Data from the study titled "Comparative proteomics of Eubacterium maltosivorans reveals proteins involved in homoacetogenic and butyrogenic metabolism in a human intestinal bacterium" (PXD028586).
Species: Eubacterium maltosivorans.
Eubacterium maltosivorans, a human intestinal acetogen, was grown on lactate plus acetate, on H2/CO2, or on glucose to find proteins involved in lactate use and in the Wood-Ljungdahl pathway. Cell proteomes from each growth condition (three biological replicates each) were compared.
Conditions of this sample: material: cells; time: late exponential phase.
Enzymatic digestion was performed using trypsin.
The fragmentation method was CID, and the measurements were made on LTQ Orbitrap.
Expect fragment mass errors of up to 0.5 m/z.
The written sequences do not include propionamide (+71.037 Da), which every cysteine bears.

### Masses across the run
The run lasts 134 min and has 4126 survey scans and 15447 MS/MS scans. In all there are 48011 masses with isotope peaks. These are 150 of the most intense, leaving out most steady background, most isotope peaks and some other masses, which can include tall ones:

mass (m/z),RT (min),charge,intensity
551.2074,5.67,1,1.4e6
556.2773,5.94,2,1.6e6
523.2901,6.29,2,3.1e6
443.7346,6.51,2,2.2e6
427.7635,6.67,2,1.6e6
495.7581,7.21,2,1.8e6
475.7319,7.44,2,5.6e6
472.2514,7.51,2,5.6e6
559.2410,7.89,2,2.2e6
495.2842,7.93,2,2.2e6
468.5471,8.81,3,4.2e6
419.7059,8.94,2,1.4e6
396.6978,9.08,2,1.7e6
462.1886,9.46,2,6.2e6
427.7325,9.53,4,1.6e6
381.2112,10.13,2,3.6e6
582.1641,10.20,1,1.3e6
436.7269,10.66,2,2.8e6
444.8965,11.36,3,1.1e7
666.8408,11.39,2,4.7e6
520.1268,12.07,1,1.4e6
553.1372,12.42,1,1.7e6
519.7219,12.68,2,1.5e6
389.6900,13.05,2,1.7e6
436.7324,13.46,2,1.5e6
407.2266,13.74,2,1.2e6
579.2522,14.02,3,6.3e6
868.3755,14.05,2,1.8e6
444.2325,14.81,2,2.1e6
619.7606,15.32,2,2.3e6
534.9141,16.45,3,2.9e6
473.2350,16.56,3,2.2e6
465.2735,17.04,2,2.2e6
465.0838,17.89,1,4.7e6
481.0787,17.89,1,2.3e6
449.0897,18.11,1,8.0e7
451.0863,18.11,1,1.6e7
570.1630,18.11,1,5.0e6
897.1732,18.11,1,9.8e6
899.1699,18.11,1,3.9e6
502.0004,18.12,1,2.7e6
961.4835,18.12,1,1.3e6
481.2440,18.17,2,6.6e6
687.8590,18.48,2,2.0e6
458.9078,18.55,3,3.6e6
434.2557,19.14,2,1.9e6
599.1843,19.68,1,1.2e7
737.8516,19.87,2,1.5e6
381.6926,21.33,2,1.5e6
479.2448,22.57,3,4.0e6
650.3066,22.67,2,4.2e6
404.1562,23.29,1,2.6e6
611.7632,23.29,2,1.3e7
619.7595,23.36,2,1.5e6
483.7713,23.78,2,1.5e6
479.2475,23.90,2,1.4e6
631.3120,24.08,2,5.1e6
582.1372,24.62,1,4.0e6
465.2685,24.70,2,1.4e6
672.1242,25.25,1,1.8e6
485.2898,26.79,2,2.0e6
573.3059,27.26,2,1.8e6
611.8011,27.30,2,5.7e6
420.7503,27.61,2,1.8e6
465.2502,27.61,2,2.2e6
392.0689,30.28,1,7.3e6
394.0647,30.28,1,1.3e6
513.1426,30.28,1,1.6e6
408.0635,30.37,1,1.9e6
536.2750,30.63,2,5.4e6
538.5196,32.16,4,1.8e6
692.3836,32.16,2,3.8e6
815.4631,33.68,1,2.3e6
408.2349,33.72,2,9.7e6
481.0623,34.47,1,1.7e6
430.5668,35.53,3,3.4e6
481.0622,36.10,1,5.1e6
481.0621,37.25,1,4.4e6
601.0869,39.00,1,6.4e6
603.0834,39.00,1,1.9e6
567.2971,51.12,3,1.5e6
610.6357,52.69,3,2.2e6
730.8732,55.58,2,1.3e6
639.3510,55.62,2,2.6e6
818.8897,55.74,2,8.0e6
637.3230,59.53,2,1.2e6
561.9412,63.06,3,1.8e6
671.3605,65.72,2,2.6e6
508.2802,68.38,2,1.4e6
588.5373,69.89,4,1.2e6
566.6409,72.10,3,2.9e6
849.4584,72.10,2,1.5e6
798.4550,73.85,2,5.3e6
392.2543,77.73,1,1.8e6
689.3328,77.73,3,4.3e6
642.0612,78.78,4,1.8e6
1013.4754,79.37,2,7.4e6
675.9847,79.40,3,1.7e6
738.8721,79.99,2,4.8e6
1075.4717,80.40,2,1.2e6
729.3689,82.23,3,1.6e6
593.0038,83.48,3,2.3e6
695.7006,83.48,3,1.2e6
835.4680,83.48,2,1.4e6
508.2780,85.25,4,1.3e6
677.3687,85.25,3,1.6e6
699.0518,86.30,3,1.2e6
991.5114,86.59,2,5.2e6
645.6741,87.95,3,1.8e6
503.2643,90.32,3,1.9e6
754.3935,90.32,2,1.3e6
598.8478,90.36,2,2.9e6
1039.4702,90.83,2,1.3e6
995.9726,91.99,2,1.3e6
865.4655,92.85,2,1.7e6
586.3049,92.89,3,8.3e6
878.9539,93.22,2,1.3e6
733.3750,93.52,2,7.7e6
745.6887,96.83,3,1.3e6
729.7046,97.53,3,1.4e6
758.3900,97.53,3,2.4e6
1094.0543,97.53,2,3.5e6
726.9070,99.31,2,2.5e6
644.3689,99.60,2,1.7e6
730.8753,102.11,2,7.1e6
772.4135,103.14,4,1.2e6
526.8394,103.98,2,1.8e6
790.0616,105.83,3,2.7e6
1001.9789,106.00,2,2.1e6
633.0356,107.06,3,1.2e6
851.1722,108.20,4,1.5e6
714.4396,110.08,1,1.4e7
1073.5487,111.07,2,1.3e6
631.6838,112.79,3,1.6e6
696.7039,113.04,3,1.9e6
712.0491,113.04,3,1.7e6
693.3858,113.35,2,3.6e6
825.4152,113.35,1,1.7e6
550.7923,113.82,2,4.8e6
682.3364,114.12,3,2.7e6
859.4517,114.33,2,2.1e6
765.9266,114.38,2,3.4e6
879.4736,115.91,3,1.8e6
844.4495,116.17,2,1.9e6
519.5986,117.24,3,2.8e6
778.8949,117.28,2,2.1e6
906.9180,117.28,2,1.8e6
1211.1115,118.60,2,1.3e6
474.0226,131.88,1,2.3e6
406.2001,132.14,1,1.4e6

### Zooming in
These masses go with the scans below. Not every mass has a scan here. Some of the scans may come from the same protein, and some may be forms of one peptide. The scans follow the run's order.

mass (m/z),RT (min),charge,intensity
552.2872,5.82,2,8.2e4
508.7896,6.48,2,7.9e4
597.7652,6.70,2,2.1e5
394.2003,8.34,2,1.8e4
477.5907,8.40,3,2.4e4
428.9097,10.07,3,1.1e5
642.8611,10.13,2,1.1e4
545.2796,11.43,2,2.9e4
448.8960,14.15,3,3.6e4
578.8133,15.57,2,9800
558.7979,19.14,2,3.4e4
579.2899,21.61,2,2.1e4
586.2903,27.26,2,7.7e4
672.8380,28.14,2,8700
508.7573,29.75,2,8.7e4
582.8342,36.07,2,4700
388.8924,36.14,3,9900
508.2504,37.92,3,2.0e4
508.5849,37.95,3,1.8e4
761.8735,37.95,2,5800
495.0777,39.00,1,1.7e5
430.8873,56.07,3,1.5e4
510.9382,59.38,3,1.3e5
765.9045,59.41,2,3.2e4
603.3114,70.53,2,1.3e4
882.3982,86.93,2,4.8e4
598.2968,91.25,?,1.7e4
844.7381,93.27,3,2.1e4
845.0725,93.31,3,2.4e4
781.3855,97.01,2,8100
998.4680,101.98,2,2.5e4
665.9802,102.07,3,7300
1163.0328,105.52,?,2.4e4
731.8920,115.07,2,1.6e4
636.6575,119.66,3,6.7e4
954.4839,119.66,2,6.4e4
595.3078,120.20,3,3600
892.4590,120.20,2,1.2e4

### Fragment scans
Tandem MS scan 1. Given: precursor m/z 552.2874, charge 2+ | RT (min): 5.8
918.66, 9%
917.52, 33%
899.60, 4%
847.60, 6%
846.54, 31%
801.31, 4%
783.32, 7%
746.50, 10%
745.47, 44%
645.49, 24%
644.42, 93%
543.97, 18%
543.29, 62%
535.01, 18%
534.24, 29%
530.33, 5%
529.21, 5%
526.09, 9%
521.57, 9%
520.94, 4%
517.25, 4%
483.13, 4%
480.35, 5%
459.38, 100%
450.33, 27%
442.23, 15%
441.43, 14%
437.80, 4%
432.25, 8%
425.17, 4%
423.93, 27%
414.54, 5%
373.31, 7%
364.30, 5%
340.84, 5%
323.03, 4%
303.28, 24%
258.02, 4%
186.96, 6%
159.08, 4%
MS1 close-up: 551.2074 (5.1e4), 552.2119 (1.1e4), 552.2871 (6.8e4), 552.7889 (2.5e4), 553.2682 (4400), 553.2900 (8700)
Fragment ions:
y2 +KR	303.28
y3 +E	432.25
y5 +PD	644.42
y6 +T	745.47
y6++	373.31
y7 +T	846.54
y7++	423.93
y8 +A	917.52
y8++	459.38
b8	801.31
y4-NH3	530.33
y6-H2O++	364.30
y8-H2O	899.60
y8-H2O++	450.33
b5-H2O	442.23
b8-H2O	783.32
a2	159.08
p-H2O++	543.29
y5 isotope	645.49
y6 isotope	746.50
y7 isotope	847.60
y8 isotope	918.66
Candidate: SVATTPDEKR [secure]
Source protein: Lactate utilization protein (CPZ25_015360, A0A4P9CAM1)

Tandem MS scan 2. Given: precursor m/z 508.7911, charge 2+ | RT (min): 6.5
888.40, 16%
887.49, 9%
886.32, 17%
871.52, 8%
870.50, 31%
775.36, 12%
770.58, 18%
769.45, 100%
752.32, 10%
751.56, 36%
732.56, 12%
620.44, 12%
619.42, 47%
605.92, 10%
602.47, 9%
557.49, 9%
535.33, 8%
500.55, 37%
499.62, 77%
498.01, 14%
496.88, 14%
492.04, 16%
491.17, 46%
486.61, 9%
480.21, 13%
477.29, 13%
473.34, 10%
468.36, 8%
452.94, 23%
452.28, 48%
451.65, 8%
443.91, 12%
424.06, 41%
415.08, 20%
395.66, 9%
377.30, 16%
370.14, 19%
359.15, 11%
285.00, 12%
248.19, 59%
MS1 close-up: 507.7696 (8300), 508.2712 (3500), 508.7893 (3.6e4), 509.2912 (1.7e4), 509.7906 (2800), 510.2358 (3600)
Fragment ions:
y2 +TK	248.19
y3 +E	377.30
y5 +NK	619.42
y6 +I	732.56
y7++ +N	424.06
y8++ +G	452.28
b7	769.45
b8 +T	870.50
p-H2O++	499.62
y5 isotope	620.44
b7 isotope	770.58
b8 isotope	871.52
Candidate: LGNINKETK [secure]
Source protein: inorganic diphosphatase (CPZ25_018565, A0A4P9CE84)

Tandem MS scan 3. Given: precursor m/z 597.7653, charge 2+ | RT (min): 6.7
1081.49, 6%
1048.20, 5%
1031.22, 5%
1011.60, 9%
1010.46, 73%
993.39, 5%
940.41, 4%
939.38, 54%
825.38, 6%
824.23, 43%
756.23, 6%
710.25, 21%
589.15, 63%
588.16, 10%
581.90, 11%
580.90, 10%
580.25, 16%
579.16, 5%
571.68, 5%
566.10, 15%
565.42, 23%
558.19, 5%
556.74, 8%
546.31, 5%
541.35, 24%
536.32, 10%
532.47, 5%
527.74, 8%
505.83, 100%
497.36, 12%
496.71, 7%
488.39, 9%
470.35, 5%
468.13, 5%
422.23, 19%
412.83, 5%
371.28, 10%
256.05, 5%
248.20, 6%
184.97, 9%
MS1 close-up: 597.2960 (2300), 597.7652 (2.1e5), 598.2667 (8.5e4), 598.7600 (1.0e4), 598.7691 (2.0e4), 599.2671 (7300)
Fragment ions:
y2 +TK	248.20
y3 +C	422.23
y5 +NC	710.25
y6 +N	824.23
y6++	412.83
y7 +D	939.38
y7++	470.35
y8 +A	1010.46
y8++	505.83
y9 +A	1081.49
y9++	541.35
b2 +LA	184.97
b3 +A	256.05
b4 +D	371.28
y4-NH3	579.16
y8-NH3	993.39
y8-H2O++	496.71
b5-NH3	468.13
b7-NH3	756.23
b9-NH3	1031.22
p-H2O++	589.15
y6 isotope	825.38
y7 isotope	940.41
y8 isotope	1011.60
Candidate: LAADNNCCTK [secure]
Source protein: Glycerol dehydrogenase (gldA, A0A4P9CCR6)

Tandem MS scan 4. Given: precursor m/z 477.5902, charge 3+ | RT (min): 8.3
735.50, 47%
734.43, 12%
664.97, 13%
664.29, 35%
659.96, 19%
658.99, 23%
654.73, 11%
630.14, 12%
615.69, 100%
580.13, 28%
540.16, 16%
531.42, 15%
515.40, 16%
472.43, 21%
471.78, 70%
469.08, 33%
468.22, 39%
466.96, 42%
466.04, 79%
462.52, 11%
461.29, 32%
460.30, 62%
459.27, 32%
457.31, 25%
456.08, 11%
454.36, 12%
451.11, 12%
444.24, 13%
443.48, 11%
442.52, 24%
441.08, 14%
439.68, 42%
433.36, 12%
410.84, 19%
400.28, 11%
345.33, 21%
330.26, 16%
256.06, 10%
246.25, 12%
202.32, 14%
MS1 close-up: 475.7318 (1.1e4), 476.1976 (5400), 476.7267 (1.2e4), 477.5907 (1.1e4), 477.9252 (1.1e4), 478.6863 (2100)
Fragment ions:
y2 +AR	246.25
y3 +V	345.33
y4 +D	460.30
y5 +A	531.42
y10++	580.13
y11++ +A	615.69
y12++ +S	658.99
y12+++	439.68
b8++	451.11
b5 or y9++	515.40
p-H2O+++	471.78
Candidate: NSAEIKKEADVAR [secure]
Source protein: Flotillin family protein (CPZ25_002940, A0A4P9C4R4)

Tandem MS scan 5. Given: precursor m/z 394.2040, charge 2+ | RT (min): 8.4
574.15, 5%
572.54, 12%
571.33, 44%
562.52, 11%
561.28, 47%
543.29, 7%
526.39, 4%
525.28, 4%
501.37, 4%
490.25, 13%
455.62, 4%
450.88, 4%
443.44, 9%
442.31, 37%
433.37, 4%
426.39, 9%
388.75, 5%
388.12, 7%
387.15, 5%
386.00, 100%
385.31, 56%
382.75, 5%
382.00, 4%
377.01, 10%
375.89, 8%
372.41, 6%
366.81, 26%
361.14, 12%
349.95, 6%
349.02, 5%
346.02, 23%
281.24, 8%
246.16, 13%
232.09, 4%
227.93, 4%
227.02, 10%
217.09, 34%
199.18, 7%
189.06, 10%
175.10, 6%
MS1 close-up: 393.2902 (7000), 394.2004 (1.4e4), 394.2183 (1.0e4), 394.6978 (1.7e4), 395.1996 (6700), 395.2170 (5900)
Fragment ions:
y1 +R	175.10
y2 +G	232.09
y4 +PI	442.31
y5 +E	571.33
b2 +SE	217.09
b3 +E	346.02
b2-H2O	199.18
a2	189.06
p-H2O++	385.31
y4 isotope	443.44
Candidate: SEEPIGR [favoured]
Source protein: Uncharacterized protein (CPZ25_016400, A0A4P9CB62), if the peptide is right

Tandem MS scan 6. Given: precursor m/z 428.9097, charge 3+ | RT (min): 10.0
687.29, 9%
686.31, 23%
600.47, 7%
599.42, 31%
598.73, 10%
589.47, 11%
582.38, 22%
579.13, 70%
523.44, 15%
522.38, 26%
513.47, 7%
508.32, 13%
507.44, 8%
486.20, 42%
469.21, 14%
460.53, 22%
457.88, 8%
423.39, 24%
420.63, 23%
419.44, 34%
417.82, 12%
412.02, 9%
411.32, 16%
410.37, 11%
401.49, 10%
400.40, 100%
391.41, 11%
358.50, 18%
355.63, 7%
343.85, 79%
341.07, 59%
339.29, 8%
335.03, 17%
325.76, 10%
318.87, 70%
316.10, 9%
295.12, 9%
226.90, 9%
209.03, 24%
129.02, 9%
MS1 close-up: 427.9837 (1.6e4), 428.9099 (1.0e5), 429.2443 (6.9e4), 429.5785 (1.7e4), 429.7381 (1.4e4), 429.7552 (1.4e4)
Fragment ions:
y4	460.53
y5 +E	589.47
y5++	295.12
y6 +P	686.31
y6++	343.85
y7++ +L	400.40
y8++ +D	457.88
y9++ +E	522.38
y10++ +I	579.13
b4	486.20
b5 +L	599.42
y9-H2O++	513.47
b4-NH3	469.21
b5 isotope	600.47
y6 isotope	687.29
Candidate: KIEDLPENAKK [secure]
Source protein: Adenylosuccinate synthetase (purA, A0A4P9C7V0)

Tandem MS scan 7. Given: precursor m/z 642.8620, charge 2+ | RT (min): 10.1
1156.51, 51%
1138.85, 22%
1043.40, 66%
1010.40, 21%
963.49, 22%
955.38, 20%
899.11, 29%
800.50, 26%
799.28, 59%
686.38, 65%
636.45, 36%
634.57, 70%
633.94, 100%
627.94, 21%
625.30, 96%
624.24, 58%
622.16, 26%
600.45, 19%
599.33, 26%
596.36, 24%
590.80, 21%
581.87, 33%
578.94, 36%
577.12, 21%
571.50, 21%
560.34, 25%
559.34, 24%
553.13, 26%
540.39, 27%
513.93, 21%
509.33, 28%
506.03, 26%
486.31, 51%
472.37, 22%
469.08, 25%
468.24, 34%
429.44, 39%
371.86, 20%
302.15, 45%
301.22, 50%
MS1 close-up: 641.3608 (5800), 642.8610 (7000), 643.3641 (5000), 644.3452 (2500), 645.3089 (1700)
Same neutral mass as scan 6, at another charge and at about the same time. Recurring here: that scan's b4, b5, y6 and y10++.
Fragment ions:
y6	686.38
y7 +L	799.28
y9 +ED	1043.40
y10 +I	1156.51
y10++	578.94
b4	486.31
b5 +L	599.33
b9	1010.40
b4-H2O	468.24
p-H2O++	633.94
Candidate: KIEDLPENAKK [secure]
Source protein: Adenylosuccinate synthetase (purA, A0A4P9C7V0)

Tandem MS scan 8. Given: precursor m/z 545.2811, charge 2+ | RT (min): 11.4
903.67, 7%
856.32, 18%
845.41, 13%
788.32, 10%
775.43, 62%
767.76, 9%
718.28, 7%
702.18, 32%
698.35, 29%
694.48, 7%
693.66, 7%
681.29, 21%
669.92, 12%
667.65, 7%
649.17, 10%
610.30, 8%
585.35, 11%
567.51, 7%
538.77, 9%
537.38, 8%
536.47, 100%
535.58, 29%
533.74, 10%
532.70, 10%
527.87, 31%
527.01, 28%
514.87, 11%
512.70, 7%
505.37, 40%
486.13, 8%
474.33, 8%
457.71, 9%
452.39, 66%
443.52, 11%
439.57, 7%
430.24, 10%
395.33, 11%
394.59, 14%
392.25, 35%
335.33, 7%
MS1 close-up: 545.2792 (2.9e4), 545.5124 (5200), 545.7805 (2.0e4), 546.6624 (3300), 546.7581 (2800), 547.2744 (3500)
Fragment ions:
y3 +TSK	335.33
y4 +G	392.25
y5 +I	505.37
y7 +NV	718.28
y8 +G	775.43
y9++ +Q	452.39
b5	486.13
b6 +V	585.35
b7 +I	698.35
b9 +GT	856.32
b7-NH3	681.29
p-H2O++	536.47
Candidate: DAQGNVIGTSK [secure]
Source protein: Flotillin family protein (CPZ25_002940, A0A4P9C4R4)

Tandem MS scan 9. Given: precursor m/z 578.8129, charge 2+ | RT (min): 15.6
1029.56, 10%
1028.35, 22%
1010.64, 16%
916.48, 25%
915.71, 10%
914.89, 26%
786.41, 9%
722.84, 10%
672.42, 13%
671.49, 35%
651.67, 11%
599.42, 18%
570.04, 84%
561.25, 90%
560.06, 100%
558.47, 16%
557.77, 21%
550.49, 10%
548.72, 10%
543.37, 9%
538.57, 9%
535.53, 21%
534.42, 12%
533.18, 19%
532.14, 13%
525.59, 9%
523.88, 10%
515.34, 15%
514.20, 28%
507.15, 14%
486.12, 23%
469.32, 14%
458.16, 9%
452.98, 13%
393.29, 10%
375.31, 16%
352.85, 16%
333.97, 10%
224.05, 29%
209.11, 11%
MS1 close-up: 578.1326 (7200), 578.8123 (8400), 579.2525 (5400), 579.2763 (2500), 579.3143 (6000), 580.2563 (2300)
Against scan 6, the neutral mass is about 128.10 Da lighter. Shared peaks include scan 6's b4 and b5. Shifted by that mass: scan 6's y6 to 558.47 (y5 here).
Fragment ions:
y5	558.47
y6 +L	671.49
y7 +D	786.41
b4	486.12
b5 +L	599.42
b9	1010.64
b4-NH3	469.32
p-H2O++	570.04
y6 isotope	672.42
Candidate: KIEDLPENAK [secure]
Source protein: Adenylosuccinate synthetase (purA, A0A4P9C7V0)

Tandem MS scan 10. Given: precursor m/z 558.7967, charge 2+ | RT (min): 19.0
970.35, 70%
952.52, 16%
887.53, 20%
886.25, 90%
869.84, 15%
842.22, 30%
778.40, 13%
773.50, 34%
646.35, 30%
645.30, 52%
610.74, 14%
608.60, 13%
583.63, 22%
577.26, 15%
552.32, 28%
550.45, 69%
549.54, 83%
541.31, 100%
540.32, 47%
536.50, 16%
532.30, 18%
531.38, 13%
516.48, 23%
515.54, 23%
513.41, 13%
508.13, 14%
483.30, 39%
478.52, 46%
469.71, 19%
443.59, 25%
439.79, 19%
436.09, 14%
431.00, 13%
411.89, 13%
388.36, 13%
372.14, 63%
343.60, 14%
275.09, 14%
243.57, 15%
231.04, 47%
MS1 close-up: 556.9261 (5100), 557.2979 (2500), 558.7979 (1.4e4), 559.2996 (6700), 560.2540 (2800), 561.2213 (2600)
Fragment ions:
y2 +QK	275.09
y3 +I	388.36
y4 +Q	516.48
y5 +E	645.30
y6 +Q	773.50
y7 +L	886.25
y8++ +E	508.13
b2 +TE	231.04
b7	842.22
b8 +Q	970.35
b8-H2O	952.52
p-H2O++	549.54
Candidate: TELQEQIQK [secure]
Source protein: Ribonuclease 3 (rnc, A0A4P9CCY4)

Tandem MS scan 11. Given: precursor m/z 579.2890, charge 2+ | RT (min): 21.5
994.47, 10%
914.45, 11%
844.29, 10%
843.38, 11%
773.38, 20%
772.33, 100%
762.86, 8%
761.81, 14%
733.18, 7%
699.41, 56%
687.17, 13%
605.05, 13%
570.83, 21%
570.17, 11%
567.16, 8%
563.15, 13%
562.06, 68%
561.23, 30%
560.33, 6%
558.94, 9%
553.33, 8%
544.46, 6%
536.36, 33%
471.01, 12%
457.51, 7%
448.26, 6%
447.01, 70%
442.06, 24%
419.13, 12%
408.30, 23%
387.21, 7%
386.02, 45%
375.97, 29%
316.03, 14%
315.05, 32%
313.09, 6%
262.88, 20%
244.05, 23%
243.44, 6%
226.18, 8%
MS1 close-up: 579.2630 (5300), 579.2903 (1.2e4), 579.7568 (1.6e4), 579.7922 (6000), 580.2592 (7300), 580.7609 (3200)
Fragment ions:
y4	562.06
y6 +PI	772.33
y7 +A	843.38
y8 +A	914.45
b2 +NE	244.05
b3 +A	315.05
b4 +A	386.02
p-H2O++	570.17
b4 isotope	387.21
y4 isotope	563.15
y6 isotope	773.38
Candidate: NEAAPINCVR [secure]
Source protein: Lactate utilization protein (CPZ25_015360, A0A4P9CAM1)

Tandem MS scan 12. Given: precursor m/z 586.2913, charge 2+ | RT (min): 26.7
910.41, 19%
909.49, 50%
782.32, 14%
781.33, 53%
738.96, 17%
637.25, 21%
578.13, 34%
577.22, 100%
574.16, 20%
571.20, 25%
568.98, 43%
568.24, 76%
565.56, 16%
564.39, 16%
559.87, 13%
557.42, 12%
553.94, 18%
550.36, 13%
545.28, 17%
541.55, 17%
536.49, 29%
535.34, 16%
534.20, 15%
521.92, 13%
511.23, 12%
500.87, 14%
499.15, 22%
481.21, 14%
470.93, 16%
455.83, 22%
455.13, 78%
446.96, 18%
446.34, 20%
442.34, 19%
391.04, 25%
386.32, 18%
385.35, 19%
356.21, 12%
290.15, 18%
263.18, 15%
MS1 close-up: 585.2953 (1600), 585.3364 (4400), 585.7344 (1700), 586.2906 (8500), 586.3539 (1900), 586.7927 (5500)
Fragment ions:
y5	637.25
y7 +GS	781.33
y8 +Q	909.49
y8++	455.13
b2 +YV	263.18
b3 +Q	391.04
b5 +GS	535.34
b6-H2O	574.16
p-H2O++	577.22
y7 isotope	782.32
y8 isotope	910.41
Candidate: YVQGSGELYR [outside chance]
Source protein: Glycerol dehydrogenase (gldA, A0A4P9CCR6), if the peptide is right

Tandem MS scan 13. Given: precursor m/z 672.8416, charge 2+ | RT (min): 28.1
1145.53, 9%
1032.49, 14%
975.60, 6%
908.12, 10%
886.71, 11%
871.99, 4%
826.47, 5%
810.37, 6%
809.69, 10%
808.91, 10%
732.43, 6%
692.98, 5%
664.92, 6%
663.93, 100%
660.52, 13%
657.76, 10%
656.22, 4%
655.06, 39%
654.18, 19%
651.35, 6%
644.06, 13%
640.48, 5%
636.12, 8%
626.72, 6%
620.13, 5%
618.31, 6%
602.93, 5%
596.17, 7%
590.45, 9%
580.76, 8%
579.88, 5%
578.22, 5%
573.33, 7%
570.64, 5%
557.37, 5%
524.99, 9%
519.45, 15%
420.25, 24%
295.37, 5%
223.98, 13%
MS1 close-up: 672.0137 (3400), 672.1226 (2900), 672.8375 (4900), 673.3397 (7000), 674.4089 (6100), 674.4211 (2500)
Fragment ions:
y3 +ACR	420.25
y4 +V	519.45
y5 +V	618.31
y6 +N	732.43
y8 +NE	975.60
y9 +G	1032.49
y10 +L	1145.53
y10++	573.33
b8	826.47
b3-H2O	295.37
b6-NH3	596.17
p-H2O++	663.93
Candidate: QALGNENVVACR [secure]
Source protein: inorganic diphosphatase (CPZ25_018565, A0A4P9CE84)

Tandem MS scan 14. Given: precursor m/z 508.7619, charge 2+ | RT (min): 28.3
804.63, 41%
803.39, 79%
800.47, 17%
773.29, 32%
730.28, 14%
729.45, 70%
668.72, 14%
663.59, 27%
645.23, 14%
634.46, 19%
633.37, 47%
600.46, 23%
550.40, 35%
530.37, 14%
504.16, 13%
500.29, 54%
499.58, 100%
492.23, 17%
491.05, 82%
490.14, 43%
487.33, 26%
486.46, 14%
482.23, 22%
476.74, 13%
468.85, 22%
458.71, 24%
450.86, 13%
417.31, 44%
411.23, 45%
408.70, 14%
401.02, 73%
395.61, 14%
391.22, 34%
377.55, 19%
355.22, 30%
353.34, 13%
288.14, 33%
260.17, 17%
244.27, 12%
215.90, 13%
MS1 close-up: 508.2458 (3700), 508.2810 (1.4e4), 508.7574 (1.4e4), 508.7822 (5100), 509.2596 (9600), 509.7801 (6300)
Fragment ions:
y2 +PK	244.27
y4++ +GE	215.90
y5 +G	487.33
y6 +I	600.46
y7 +E	729.45
b2 +CL	288.14
b3 +E	417.31
b4 +I	530.37
b7 +GGE	773.29
y3-H2O	355.22
a2	260.17
p-H2O++	499.58
y7 isotope	730.28
Candidate: CLEIGGEPK [probable]
Source protein: Desulfoferrodoxin (CPZ25_009605, A0A2A5TCM8)

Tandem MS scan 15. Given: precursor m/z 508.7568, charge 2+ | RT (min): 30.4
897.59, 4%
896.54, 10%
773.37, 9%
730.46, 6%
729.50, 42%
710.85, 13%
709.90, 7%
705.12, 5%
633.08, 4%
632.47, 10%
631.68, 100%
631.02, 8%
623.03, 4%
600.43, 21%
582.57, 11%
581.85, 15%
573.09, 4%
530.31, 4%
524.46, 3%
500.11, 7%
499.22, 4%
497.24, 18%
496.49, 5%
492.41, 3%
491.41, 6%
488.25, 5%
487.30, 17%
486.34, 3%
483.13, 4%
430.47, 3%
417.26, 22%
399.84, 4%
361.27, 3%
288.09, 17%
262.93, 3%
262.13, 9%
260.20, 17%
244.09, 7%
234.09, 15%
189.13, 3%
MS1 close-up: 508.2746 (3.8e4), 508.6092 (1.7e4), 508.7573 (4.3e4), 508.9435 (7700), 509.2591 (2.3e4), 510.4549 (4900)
Same precursor as scan 14, but 2 min later. Shared peaks include that scan's b2, b3, b4, b7, y5, y6 and y7.
Fragment ions:
y5	487.30
y6 +I	600.43
y7 +E	729.50
b2 +CL	288.09
b3 +E	417.26
b4 +I	530.31
b7 +GGE	773.37
a2	260.20
y5 isotope	488.25
y7 isotope	730.46
Candidate: CLEIGGEPK [secure]
Source protein: Desulfoferrodoxin (CPZ25_009605, A0A2A5TCM8)

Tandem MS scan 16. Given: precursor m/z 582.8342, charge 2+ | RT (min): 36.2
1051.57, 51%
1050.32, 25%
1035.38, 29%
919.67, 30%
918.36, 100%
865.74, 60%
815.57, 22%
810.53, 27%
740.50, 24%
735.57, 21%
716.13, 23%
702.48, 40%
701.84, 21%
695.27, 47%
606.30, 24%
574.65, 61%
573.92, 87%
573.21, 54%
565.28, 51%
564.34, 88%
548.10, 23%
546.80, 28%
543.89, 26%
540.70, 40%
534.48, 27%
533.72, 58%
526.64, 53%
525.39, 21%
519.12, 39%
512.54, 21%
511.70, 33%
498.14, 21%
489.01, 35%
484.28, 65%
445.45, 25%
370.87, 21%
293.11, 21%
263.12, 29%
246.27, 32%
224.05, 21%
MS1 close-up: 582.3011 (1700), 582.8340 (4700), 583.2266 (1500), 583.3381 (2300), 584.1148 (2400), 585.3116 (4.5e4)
Fragment ions:
y4	445.45
y7 +VSA	702.48
y8 +Y	865.74
y9++ +E	498.14
y10 +G	1051.57
y10++	526.64
b8-H2O	815.57
p-H2O++	573.92
p-NH3++	574.65
Candidate: LGEYVSALGKK [probable]
Source protein: Glycerol dehydrogenase (gldA, A0A4P9CCR6)

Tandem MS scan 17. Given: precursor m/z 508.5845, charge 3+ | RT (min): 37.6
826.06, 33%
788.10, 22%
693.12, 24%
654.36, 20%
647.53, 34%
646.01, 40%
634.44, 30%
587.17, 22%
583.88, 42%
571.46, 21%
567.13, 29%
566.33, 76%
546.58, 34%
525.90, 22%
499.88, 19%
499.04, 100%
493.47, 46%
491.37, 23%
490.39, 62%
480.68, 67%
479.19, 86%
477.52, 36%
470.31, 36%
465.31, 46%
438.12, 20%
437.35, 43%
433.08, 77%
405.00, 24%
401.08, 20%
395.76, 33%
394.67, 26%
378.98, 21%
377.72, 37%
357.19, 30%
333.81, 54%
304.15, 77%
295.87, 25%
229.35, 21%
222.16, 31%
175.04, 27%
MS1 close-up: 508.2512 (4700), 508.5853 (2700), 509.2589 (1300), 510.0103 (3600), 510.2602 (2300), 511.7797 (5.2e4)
Fragment ions:
y1 +R	175.04
y3 +YV	437.35
y4 +E	566.33
y6++ +EI	405.00
y9++ +DDQ	583.88
y11+++ +KV	465.31
b3 +EKV	357.19
b5 +DD	587.17
b8++ +QEI	479.19
Candidate: EKVDDQEIEYVR with an M+1 precursor [secure]
Source protein: GTP cyclohydrolase 1 type 2 homolog (CPZ25_002820, A0A4P9C4P2)

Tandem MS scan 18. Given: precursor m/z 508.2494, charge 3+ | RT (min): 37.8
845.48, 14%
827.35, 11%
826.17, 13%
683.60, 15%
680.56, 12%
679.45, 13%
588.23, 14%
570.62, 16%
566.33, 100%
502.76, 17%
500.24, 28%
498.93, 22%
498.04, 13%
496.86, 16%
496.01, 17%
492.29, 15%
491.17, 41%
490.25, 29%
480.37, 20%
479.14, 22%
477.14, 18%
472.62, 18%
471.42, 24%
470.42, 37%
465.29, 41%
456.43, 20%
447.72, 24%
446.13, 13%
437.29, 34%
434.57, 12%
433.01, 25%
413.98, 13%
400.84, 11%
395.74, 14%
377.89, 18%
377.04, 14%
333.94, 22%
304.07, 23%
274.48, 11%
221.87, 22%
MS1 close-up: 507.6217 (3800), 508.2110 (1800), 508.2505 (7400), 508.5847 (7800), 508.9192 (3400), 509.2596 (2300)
Fragment ions:
y3 +YVR	437.29
y4 +E	566.33
y5 +I	679.45
y11+++	465.29
b8++	479.14
b8-H2O++	470.42
Candidate: EKVDDQEIEYVR [probable]
Source protein: GTP cyclohydrolase 1 type 2 homolog (CPZ25_002820, A0A4P9C4P2)

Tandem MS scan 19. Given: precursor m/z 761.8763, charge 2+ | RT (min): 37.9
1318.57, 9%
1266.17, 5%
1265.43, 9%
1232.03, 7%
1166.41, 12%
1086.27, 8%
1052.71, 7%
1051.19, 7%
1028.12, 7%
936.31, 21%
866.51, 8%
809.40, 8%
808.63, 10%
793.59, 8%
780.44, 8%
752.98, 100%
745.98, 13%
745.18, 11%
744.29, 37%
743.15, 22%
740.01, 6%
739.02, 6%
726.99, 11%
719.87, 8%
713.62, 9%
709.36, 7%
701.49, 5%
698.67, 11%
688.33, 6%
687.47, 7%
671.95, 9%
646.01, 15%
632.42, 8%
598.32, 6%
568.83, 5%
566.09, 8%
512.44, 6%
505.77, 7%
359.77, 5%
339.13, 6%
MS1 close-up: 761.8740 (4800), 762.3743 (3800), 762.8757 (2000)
Fragment ions:
y4	566.09
y7 +QEI	936.31
y9 +DD	1166.41
y10 +V	1265.43
b9	1086.27
b3-H2O	339.13
p-H2O++	752.98
Candidate: EKVDDQEIEYVR [secure]
Source protein: GTP cyclohydrolase 1 type 2 homolog (CPZ25_002820, A0A4P9C4P2)

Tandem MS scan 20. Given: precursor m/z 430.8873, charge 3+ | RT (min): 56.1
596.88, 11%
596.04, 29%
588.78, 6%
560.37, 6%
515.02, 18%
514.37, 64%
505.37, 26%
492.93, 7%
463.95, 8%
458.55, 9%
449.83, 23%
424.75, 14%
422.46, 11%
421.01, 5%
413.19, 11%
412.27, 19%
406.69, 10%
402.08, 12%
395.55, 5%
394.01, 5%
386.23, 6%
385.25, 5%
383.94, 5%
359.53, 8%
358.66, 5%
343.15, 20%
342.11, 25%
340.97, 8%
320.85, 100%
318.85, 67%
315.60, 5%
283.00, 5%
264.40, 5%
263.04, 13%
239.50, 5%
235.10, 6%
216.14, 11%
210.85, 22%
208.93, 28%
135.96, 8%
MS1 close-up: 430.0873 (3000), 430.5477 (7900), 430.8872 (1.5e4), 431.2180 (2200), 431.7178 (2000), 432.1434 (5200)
Fragment ions: nothing assigned
Candidate: unknown

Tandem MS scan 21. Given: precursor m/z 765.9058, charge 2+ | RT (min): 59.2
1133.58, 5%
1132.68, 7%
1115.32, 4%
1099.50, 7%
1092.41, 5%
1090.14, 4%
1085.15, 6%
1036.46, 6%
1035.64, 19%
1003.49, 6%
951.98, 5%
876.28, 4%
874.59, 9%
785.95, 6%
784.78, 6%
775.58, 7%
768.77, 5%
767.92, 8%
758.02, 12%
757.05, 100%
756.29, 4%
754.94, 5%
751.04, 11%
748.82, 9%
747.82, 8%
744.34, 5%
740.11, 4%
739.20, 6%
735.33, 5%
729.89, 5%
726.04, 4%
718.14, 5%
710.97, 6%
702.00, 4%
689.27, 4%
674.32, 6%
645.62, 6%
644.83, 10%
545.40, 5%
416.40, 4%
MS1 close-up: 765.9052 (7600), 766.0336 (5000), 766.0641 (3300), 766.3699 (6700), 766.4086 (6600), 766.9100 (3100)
Fragment ions:
y3 +KIR	416.40
y4 +E	545.40
y5 +E	674.32
y6 +T	775.58
y7 +V	874.59
y8 +E	1003.49
y9 +E	1132.68
y11++ +GV	644.83
p-H2O++	757.05
y9 isotope	1133.58
Candidate: ELGVEEVTEEKIR [secure]
Source protein: Glycerol dehydrogenase (gldA, A0A4P9CCR6)

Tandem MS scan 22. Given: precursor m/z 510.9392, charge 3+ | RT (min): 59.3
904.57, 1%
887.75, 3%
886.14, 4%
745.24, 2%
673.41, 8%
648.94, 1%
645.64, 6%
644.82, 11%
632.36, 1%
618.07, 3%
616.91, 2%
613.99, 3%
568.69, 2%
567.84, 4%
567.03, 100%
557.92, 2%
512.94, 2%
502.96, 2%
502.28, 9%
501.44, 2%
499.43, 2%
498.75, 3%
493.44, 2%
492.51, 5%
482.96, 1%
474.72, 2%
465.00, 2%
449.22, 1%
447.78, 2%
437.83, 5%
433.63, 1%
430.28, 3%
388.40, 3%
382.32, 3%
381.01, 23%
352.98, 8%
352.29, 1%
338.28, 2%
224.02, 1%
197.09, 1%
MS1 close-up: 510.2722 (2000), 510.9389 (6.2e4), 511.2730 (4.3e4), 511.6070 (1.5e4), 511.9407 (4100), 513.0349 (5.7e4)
Fragment ions:
y6++	388.40
y7++ +V	437.83
y8++ +E	502.28
y9++ +E	567.03
y11++ +GV	644.82
y11+++	430.28
b4-H2O	381.01
Candidate: ELGVEEVTEEKIR [probable]
Source protein: Glycerol dehydrogenase (gldA, A0A4P9CCR6)

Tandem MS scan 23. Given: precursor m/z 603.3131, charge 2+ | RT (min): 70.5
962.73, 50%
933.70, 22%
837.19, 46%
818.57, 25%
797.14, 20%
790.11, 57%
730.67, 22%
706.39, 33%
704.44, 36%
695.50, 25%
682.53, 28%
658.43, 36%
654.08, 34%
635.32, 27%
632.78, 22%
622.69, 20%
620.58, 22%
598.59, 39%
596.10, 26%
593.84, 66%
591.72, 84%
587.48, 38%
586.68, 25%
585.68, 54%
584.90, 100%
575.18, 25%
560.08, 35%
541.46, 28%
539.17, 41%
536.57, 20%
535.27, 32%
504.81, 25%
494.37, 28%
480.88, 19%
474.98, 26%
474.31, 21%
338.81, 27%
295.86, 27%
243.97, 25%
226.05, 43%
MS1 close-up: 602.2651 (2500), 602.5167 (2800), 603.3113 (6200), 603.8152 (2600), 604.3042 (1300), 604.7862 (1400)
Fragment ions:
y4	474.31
y5 +L	587.48
y8 +IDF	962.73
b2 +NE	243.97
b2-H2O	226.05
Candidate: NEIDFLQAQK [probable]
Source protein: Uncharacterized protein (CPZ25_016400, A0A4P9CB62)

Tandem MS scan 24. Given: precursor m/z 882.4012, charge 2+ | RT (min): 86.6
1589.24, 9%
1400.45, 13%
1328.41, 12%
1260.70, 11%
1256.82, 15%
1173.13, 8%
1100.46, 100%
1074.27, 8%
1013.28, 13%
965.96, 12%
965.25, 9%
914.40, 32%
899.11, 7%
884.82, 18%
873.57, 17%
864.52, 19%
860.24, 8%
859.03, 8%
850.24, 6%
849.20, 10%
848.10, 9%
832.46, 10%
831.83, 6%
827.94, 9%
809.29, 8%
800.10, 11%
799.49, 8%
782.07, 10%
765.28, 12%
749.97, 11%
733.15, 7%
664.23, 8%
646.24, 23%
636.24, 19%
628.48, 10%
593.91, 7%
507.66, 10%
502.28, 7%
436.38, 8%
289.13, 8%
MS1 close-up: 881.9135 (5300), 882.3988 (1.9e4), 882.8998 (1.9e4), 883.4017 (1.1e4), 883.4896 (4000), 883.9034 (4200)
Fragment ions:
y2 +NR	289.13
y3 +F	436.38
y5 +EA	636.24
y6 +Y	799.49
y7 +D	914.40
y8 +V	1013.28
y9 +S	1100.46
y13	1400.45
y14++ +E	765.28
b7	664.23
b10 +SVD	965.25
b13 +YEA	1328.41
b7-H2O	646.24
b8-H2O	733.15
b9-H2O	832.46
p-H2O++	873.57
Candidate: SFEGSGVSVDYEAFNR [secure]
Source protein: Glycerol dehydrogenase (gldA, A0A4P9CCR6)

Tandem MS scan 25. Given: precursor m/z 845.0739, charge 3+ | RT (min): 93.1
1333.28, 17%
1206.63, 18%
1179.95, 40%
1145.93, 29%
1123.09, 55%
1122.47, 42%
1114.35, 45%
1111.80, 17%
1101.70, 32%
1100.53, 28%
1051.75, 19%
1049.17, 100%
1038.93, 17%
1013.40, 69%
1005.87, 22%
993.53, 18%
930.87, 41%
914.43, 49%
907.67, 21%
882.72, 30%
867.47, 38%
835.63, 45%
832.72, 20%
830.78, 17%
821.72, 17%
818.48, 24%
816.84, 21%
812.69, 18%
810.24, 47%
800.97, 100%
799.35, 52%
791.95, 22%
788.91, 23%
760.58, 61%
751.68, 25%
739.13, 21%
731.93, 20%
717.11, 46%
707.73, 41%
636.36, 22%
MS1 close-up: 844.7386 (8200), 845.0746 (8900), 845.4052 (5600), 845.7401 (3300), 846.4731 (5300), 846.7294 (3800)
Fragment ions:
y5	636.36
y6 +Y	799.35
y7 +D	914.43
y9 +SV	1100.53
y16++	882.72
y21++	1145.93
b14++	717.11
b15++ +S	760.58
b16++ +V	810.24
b17++ +D	867.47
b20++ +YEA	1049.17
b21++ +F	1122.47
b22++ +N	1179.95
y19-H2O++	1051.75
y19+++ or b14-H2O++	707.73
y8 or b19++	1013.40
Candidate: NQAVLDKSFEGSGVSVDYEAFNR with an M+1 precursor [probable]
Source protein: Glycerol dehydrogenase (gldA, A0A4P9CCR6)

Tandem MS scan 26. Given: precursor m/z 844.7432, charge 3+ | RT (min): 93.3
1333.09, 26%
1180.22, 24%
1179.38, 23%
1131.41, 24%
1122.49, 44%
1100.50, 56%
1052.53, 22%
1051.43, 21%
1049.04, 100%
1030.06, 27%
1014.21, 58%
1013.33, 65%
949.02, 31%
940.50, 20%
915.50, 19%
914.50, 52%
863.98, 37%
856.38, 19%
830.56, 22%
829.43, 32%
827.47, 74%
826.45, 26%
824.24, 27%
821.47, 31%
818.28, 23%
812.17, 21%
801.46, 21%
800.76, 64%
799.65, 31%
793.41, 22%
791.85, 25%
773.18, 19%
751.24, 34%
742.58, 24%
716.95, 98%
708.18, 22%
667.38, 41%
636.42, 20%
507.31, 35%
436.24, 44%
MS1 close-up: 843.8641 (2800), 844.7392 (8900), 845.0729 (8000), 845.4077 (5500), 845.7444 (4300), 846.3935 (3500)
Compared with scan 24, this peptide measures about 768.42 Da heavier. Shared peaks include scan 24's y3, y5, y7 and y9.
Fragment ions:
y3 +FNR	436.24
y4 +A	507.31
y5 +E	636.42
y7 +DY	914.50
y9 +SV	1100.50
b8	856.38
b13++	667.38
b14++ +V	716.95
b18++	949.02
b20++ +EA	1049.04
b21++ +F	1122.49
b22++ +N	1179.38
b19++ or y8	1013.33
y7 isotope	915.50
Candidate: NQAVLDKSFEGSGVSVDYEAFNR [secure]
Source protein: Glycerol dehydrogenase (gldA, A0A4P9CCR6)

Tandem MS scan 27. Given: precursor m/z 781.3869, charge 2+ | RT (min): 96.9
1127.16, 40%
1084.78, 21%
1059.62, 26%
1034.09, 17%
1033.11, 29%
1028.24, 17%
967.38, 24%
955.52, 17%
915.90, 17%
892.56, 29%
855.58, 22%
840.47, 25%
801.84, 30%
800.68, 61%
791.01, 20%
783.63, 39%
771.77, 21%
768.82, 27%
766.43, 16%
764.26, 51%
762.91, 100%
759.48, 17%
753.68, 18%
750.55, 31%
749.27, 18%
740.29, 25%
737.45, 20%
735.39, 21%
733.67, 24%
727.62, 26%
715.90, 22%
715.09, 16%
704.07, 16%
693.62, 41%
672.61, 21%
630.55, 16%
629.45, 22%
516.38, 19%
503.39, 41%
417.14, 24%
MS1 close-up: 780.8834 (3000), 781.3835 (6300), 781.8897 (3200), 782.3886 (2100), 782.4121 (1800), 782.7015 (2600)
Fragment ions:
y3 +QNR	417.14
y4 +V	516.38
y5 +L	629.45
y9	1059.62
b6	503.39
y7-H2O	855.58
y8-NH3	955.52
Candidate: SGMGGLSVEDLVQNR [probable]
Source protein: Flotillin family protein (CPZ25_002940, A0A4P9C4R4)

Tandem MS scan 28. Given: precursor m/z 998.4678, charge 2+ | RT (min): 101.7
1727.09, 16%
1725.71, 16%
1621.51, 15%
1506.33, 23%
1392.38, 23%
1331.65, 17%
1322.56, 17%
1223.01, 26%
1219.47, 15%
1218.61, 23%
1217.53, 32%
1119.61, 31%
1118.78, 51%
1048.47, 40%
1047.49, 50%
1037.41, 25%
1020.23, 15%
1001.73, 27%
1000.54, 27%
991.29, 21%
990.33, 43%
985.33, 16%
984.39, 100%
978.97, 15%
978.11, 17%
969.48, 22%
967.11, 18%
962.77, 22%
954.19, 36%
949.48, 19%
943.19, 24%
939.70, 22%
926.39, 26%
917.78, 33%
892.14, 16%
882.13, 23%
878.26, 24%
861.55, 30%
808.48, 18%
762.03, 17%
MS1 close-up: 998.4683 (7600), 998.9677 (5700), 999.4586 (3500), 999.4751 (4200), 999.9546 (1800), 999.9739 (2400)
Fragment ions:
y9	990.33
y10 +G	1047.49
y11 +A	1118.78
y12 +V	1217.53
y18++	962.77
b8	878.26
b9 +A	949.48
b7-NH3	762.03
y9 isotope	991.29
y10 isotope	1048.47
y11 isotope	1119.61
y12 isotope	1218.61
Candidate: AYGENMLVAGSNLADMSPR [probable]
Source protein: inorganic diphosphatase (CPZ25_018565, A0A4P9CE84)

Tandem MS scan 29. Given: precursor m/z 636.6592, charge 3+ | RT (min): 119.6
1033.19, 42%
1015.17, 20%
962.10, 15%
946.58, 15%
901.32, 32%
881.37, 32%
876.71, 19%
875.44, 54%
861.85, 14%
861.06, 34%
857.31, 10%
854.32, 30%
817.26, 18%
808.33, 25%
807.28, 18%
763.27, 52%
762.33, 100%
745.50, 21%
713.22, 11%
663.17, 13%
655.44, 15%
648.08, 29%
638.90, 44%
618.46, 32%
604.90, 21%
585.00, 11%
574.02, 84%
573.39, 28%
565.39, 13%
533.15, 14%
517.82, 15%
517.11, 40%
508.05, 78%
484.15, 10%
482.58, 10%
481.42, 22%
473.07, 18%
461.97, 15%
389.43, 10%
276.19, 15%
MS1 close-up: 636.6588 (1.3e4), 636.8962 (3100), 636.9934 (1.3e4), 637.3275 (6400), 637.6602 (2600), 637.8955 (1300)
Fragment ions:
y2 +EK	276.19
y5 +GSL	533.15
y6 +D	648.08
y8 +LN	875.44
y16++	854.32
b6	663.17
b10	1033.19
b10++	517.11
b16++	817.26
b17++ +E	881.37
y8-H2O	857.31
b10-H2O++	508.05
y11++ or b11++	574.02
y7 or b7	762.33
Candidate: LSAEDFVVTALNDGSLEK [secure]
Source protein: inorganic diphosphatase (CPZ25_018565, A0A4P9CE84)

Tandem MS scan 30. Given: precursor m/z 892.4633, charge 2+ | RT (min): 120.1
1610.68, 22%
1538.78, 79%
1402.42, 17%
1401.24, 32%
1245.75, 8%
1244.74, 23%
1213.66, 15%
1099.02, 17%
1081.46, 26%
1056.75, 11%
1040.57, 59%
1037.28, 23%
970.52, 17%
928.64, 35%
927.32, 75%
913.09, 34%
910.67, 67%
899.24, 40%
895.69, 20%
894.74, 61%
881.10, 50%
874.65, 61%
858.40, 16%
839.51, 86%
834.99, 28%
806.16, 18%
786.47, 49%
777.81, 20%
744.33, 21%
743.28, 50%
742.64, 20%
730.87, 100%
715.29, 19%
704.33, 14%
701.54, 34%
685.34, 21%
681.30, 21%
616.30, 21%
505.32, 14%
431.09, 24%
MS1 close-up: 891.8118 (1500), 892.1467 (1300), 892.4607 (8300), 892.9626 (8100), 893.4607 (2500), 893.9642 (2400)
Fragment ions:
y5	685.34
y8 +LAT	970.52
y11 +GDA	1213.66
y13++ +GM	701.54
b8	743.28
b10 +AL	927.32
b15	1538.78
y4-NH3	505.32
b12-H2O	1081.46
b13-H2O	1244.74
a8	715.29
y6 or y15++	786.47
b8 isotope	744.33
b13-H2O isotope	1245.75
Candidate: LVVAGMGDALATYFEAR [secure]
Source protein: Glycerol dehydrogenase (gldA, A0A4P9CCR6)

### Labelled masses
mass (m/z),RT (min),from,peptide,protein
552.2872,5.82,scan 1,SVATTPDEKR,Lactate utilization protein (A0A4P9CAM1)
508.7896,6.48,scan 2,LGNINKETK,inorganic diphosphatase (A0A4P9CE84)
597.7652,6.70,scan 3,LAADNNCCTK,gldA
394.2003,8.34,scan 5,SEEPIGR (uncertain),"Uncharacterized protein (A0A4P9CB62), if the peptide is right"
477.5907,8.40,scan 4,NSAEIKKEADVAR,Flotillin family protein (A0A4P9C4R4)
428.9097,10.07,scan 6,KIEDLPENAKK,purA
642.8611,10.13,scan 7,KIEDLPENAKK,purA
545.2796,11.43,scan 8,DAQGNVIGTSK,Flotillin family protein (A0A4P9C4R4)
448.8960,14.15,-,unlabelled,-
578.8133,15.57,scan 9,KIEDLPENAK,purA
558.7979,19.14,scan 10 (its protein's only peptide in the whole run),TELQEQIQK,rnc (rests on one peptide)
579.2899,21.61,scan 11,NEAAPINCVR,Lactate utilization protein (A0A4P9CAM1)
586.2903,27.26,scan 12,YVQGSGELYR (only a guess),"gldA, if the peptide is right"
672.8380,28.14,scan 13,QALGNENVVACR,inorganic diphosphatase (A0A4P9CE84)
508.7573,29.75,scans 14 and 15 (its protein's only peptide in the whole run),CLEIGGEPK,Desulfoferrodoxin (A0A2A5TCM8) (rests on one peptide)
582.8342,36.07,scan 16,LGEYVSALGKK,gldA
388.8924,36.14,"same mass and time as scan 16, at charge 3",LGEYVSALGKK,gldA
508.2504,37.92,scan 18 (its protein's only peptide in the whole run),EKVDDQEIEYVR,GTP cyclohydrolase 1 type 2 homolog (A0A4P9C4P2) (rests on one peptide)
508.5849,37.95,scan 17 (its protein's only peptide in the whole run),EKVDDQEIEYVR with an M+1 precursor,GTP cyclohydrolase 1 type 2 homolog (A0A4P9C4P2) (rests on one peptide)
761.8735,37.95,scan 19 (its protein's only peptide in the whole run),EKVDDQEIEYVR,GTP cyclohydrolase 1 type 2 homolog (A0A4P9C4P2) (rests on one peptide)
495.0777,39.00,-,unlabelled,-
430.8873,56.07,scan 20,unlabelled,-
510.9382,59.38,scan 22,ELGVEEVTEEKIR,gldA
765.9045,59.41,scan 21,ELGVEEVTEEKIR,gldA
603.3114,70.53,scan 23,NEIDFLQAQK,Uncharacterized protein (A0A4P9CB62)
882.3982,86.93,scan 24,SFEGSGVSVDYEAFNR,gldA
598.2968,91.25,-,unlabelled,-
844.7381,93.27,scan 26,NQAVLDKSFEGSGVSVDYEAFNR,gldA
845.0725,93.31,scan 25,NQAVLDKSFEGSGVSVDYEAFNR with an M+1 precursor,gldA
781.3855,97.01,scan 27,SGMGGLSVEDLVQNR,Flotillin family protein (A0A4P9C4R4)
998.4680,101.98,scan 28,AYGENMLVAGSNLADMSPR,inorganic diphosphatase (A0A4P9CE84)
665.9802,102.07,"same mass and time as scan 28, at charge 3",AYGENMLVAGSNLADMSPR,inorganic diphosphatase (A0A4P9CE84)
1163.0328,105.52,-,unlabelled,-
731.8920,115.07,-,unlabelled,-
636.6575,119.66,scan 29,LSAEDFVVTALNDGSLEK,inorganic diphosphatase (A0A4P9CE84)
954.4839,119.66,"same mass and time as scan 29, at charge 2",LSAEDFVVTALNDGSLEK,inorganic diphosphatase (A0A4P9CE84)
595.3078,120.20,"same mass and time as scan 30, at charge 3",LVVAGMGDALATYFEAR,gldA
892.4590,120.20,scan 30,LVVAGMGDALATYFEAR,gldA

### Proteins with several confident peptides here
- Scans 1 and 11: 2 peptides of Lactate utilization protein (CPZ25_015360, A0A4P9CAM1). These scans cover residues 77-86 and 153-162 of its 211 residues.
- Scans 2, 13, 28 and 29: 4 peptides of inorganic diphosphatase (CPZ25_018565, A0A4P9CE84). These scans cover residues 29-49, 176-193 and 410-428 of its 540 residues.
- Scans 3, 16, 21, 22, 24, 25, 26 and 30: 6 peptides of Glycerol dehydrogenase (gldA, A0A4P9CCR6). These scans cover residues 21-31, 44-66, 164-180, 219-228 and 311-323 of its 364 residues. Scan 12 may belong here too.
- Scans 4, 8 and 27: 3 peptides of Flotillin family protein (CPZ25_002940, A0A4P9C4R4). These scans cover residues 43-53, 144-158 and 202-214 of its 516 residues.
- Scans 6, 7 and 9: 2 peptides of Adenylosuccinate synthetase (purA, A0A4P9C7V0). These scans cover residues 384-394 of its 421 residues.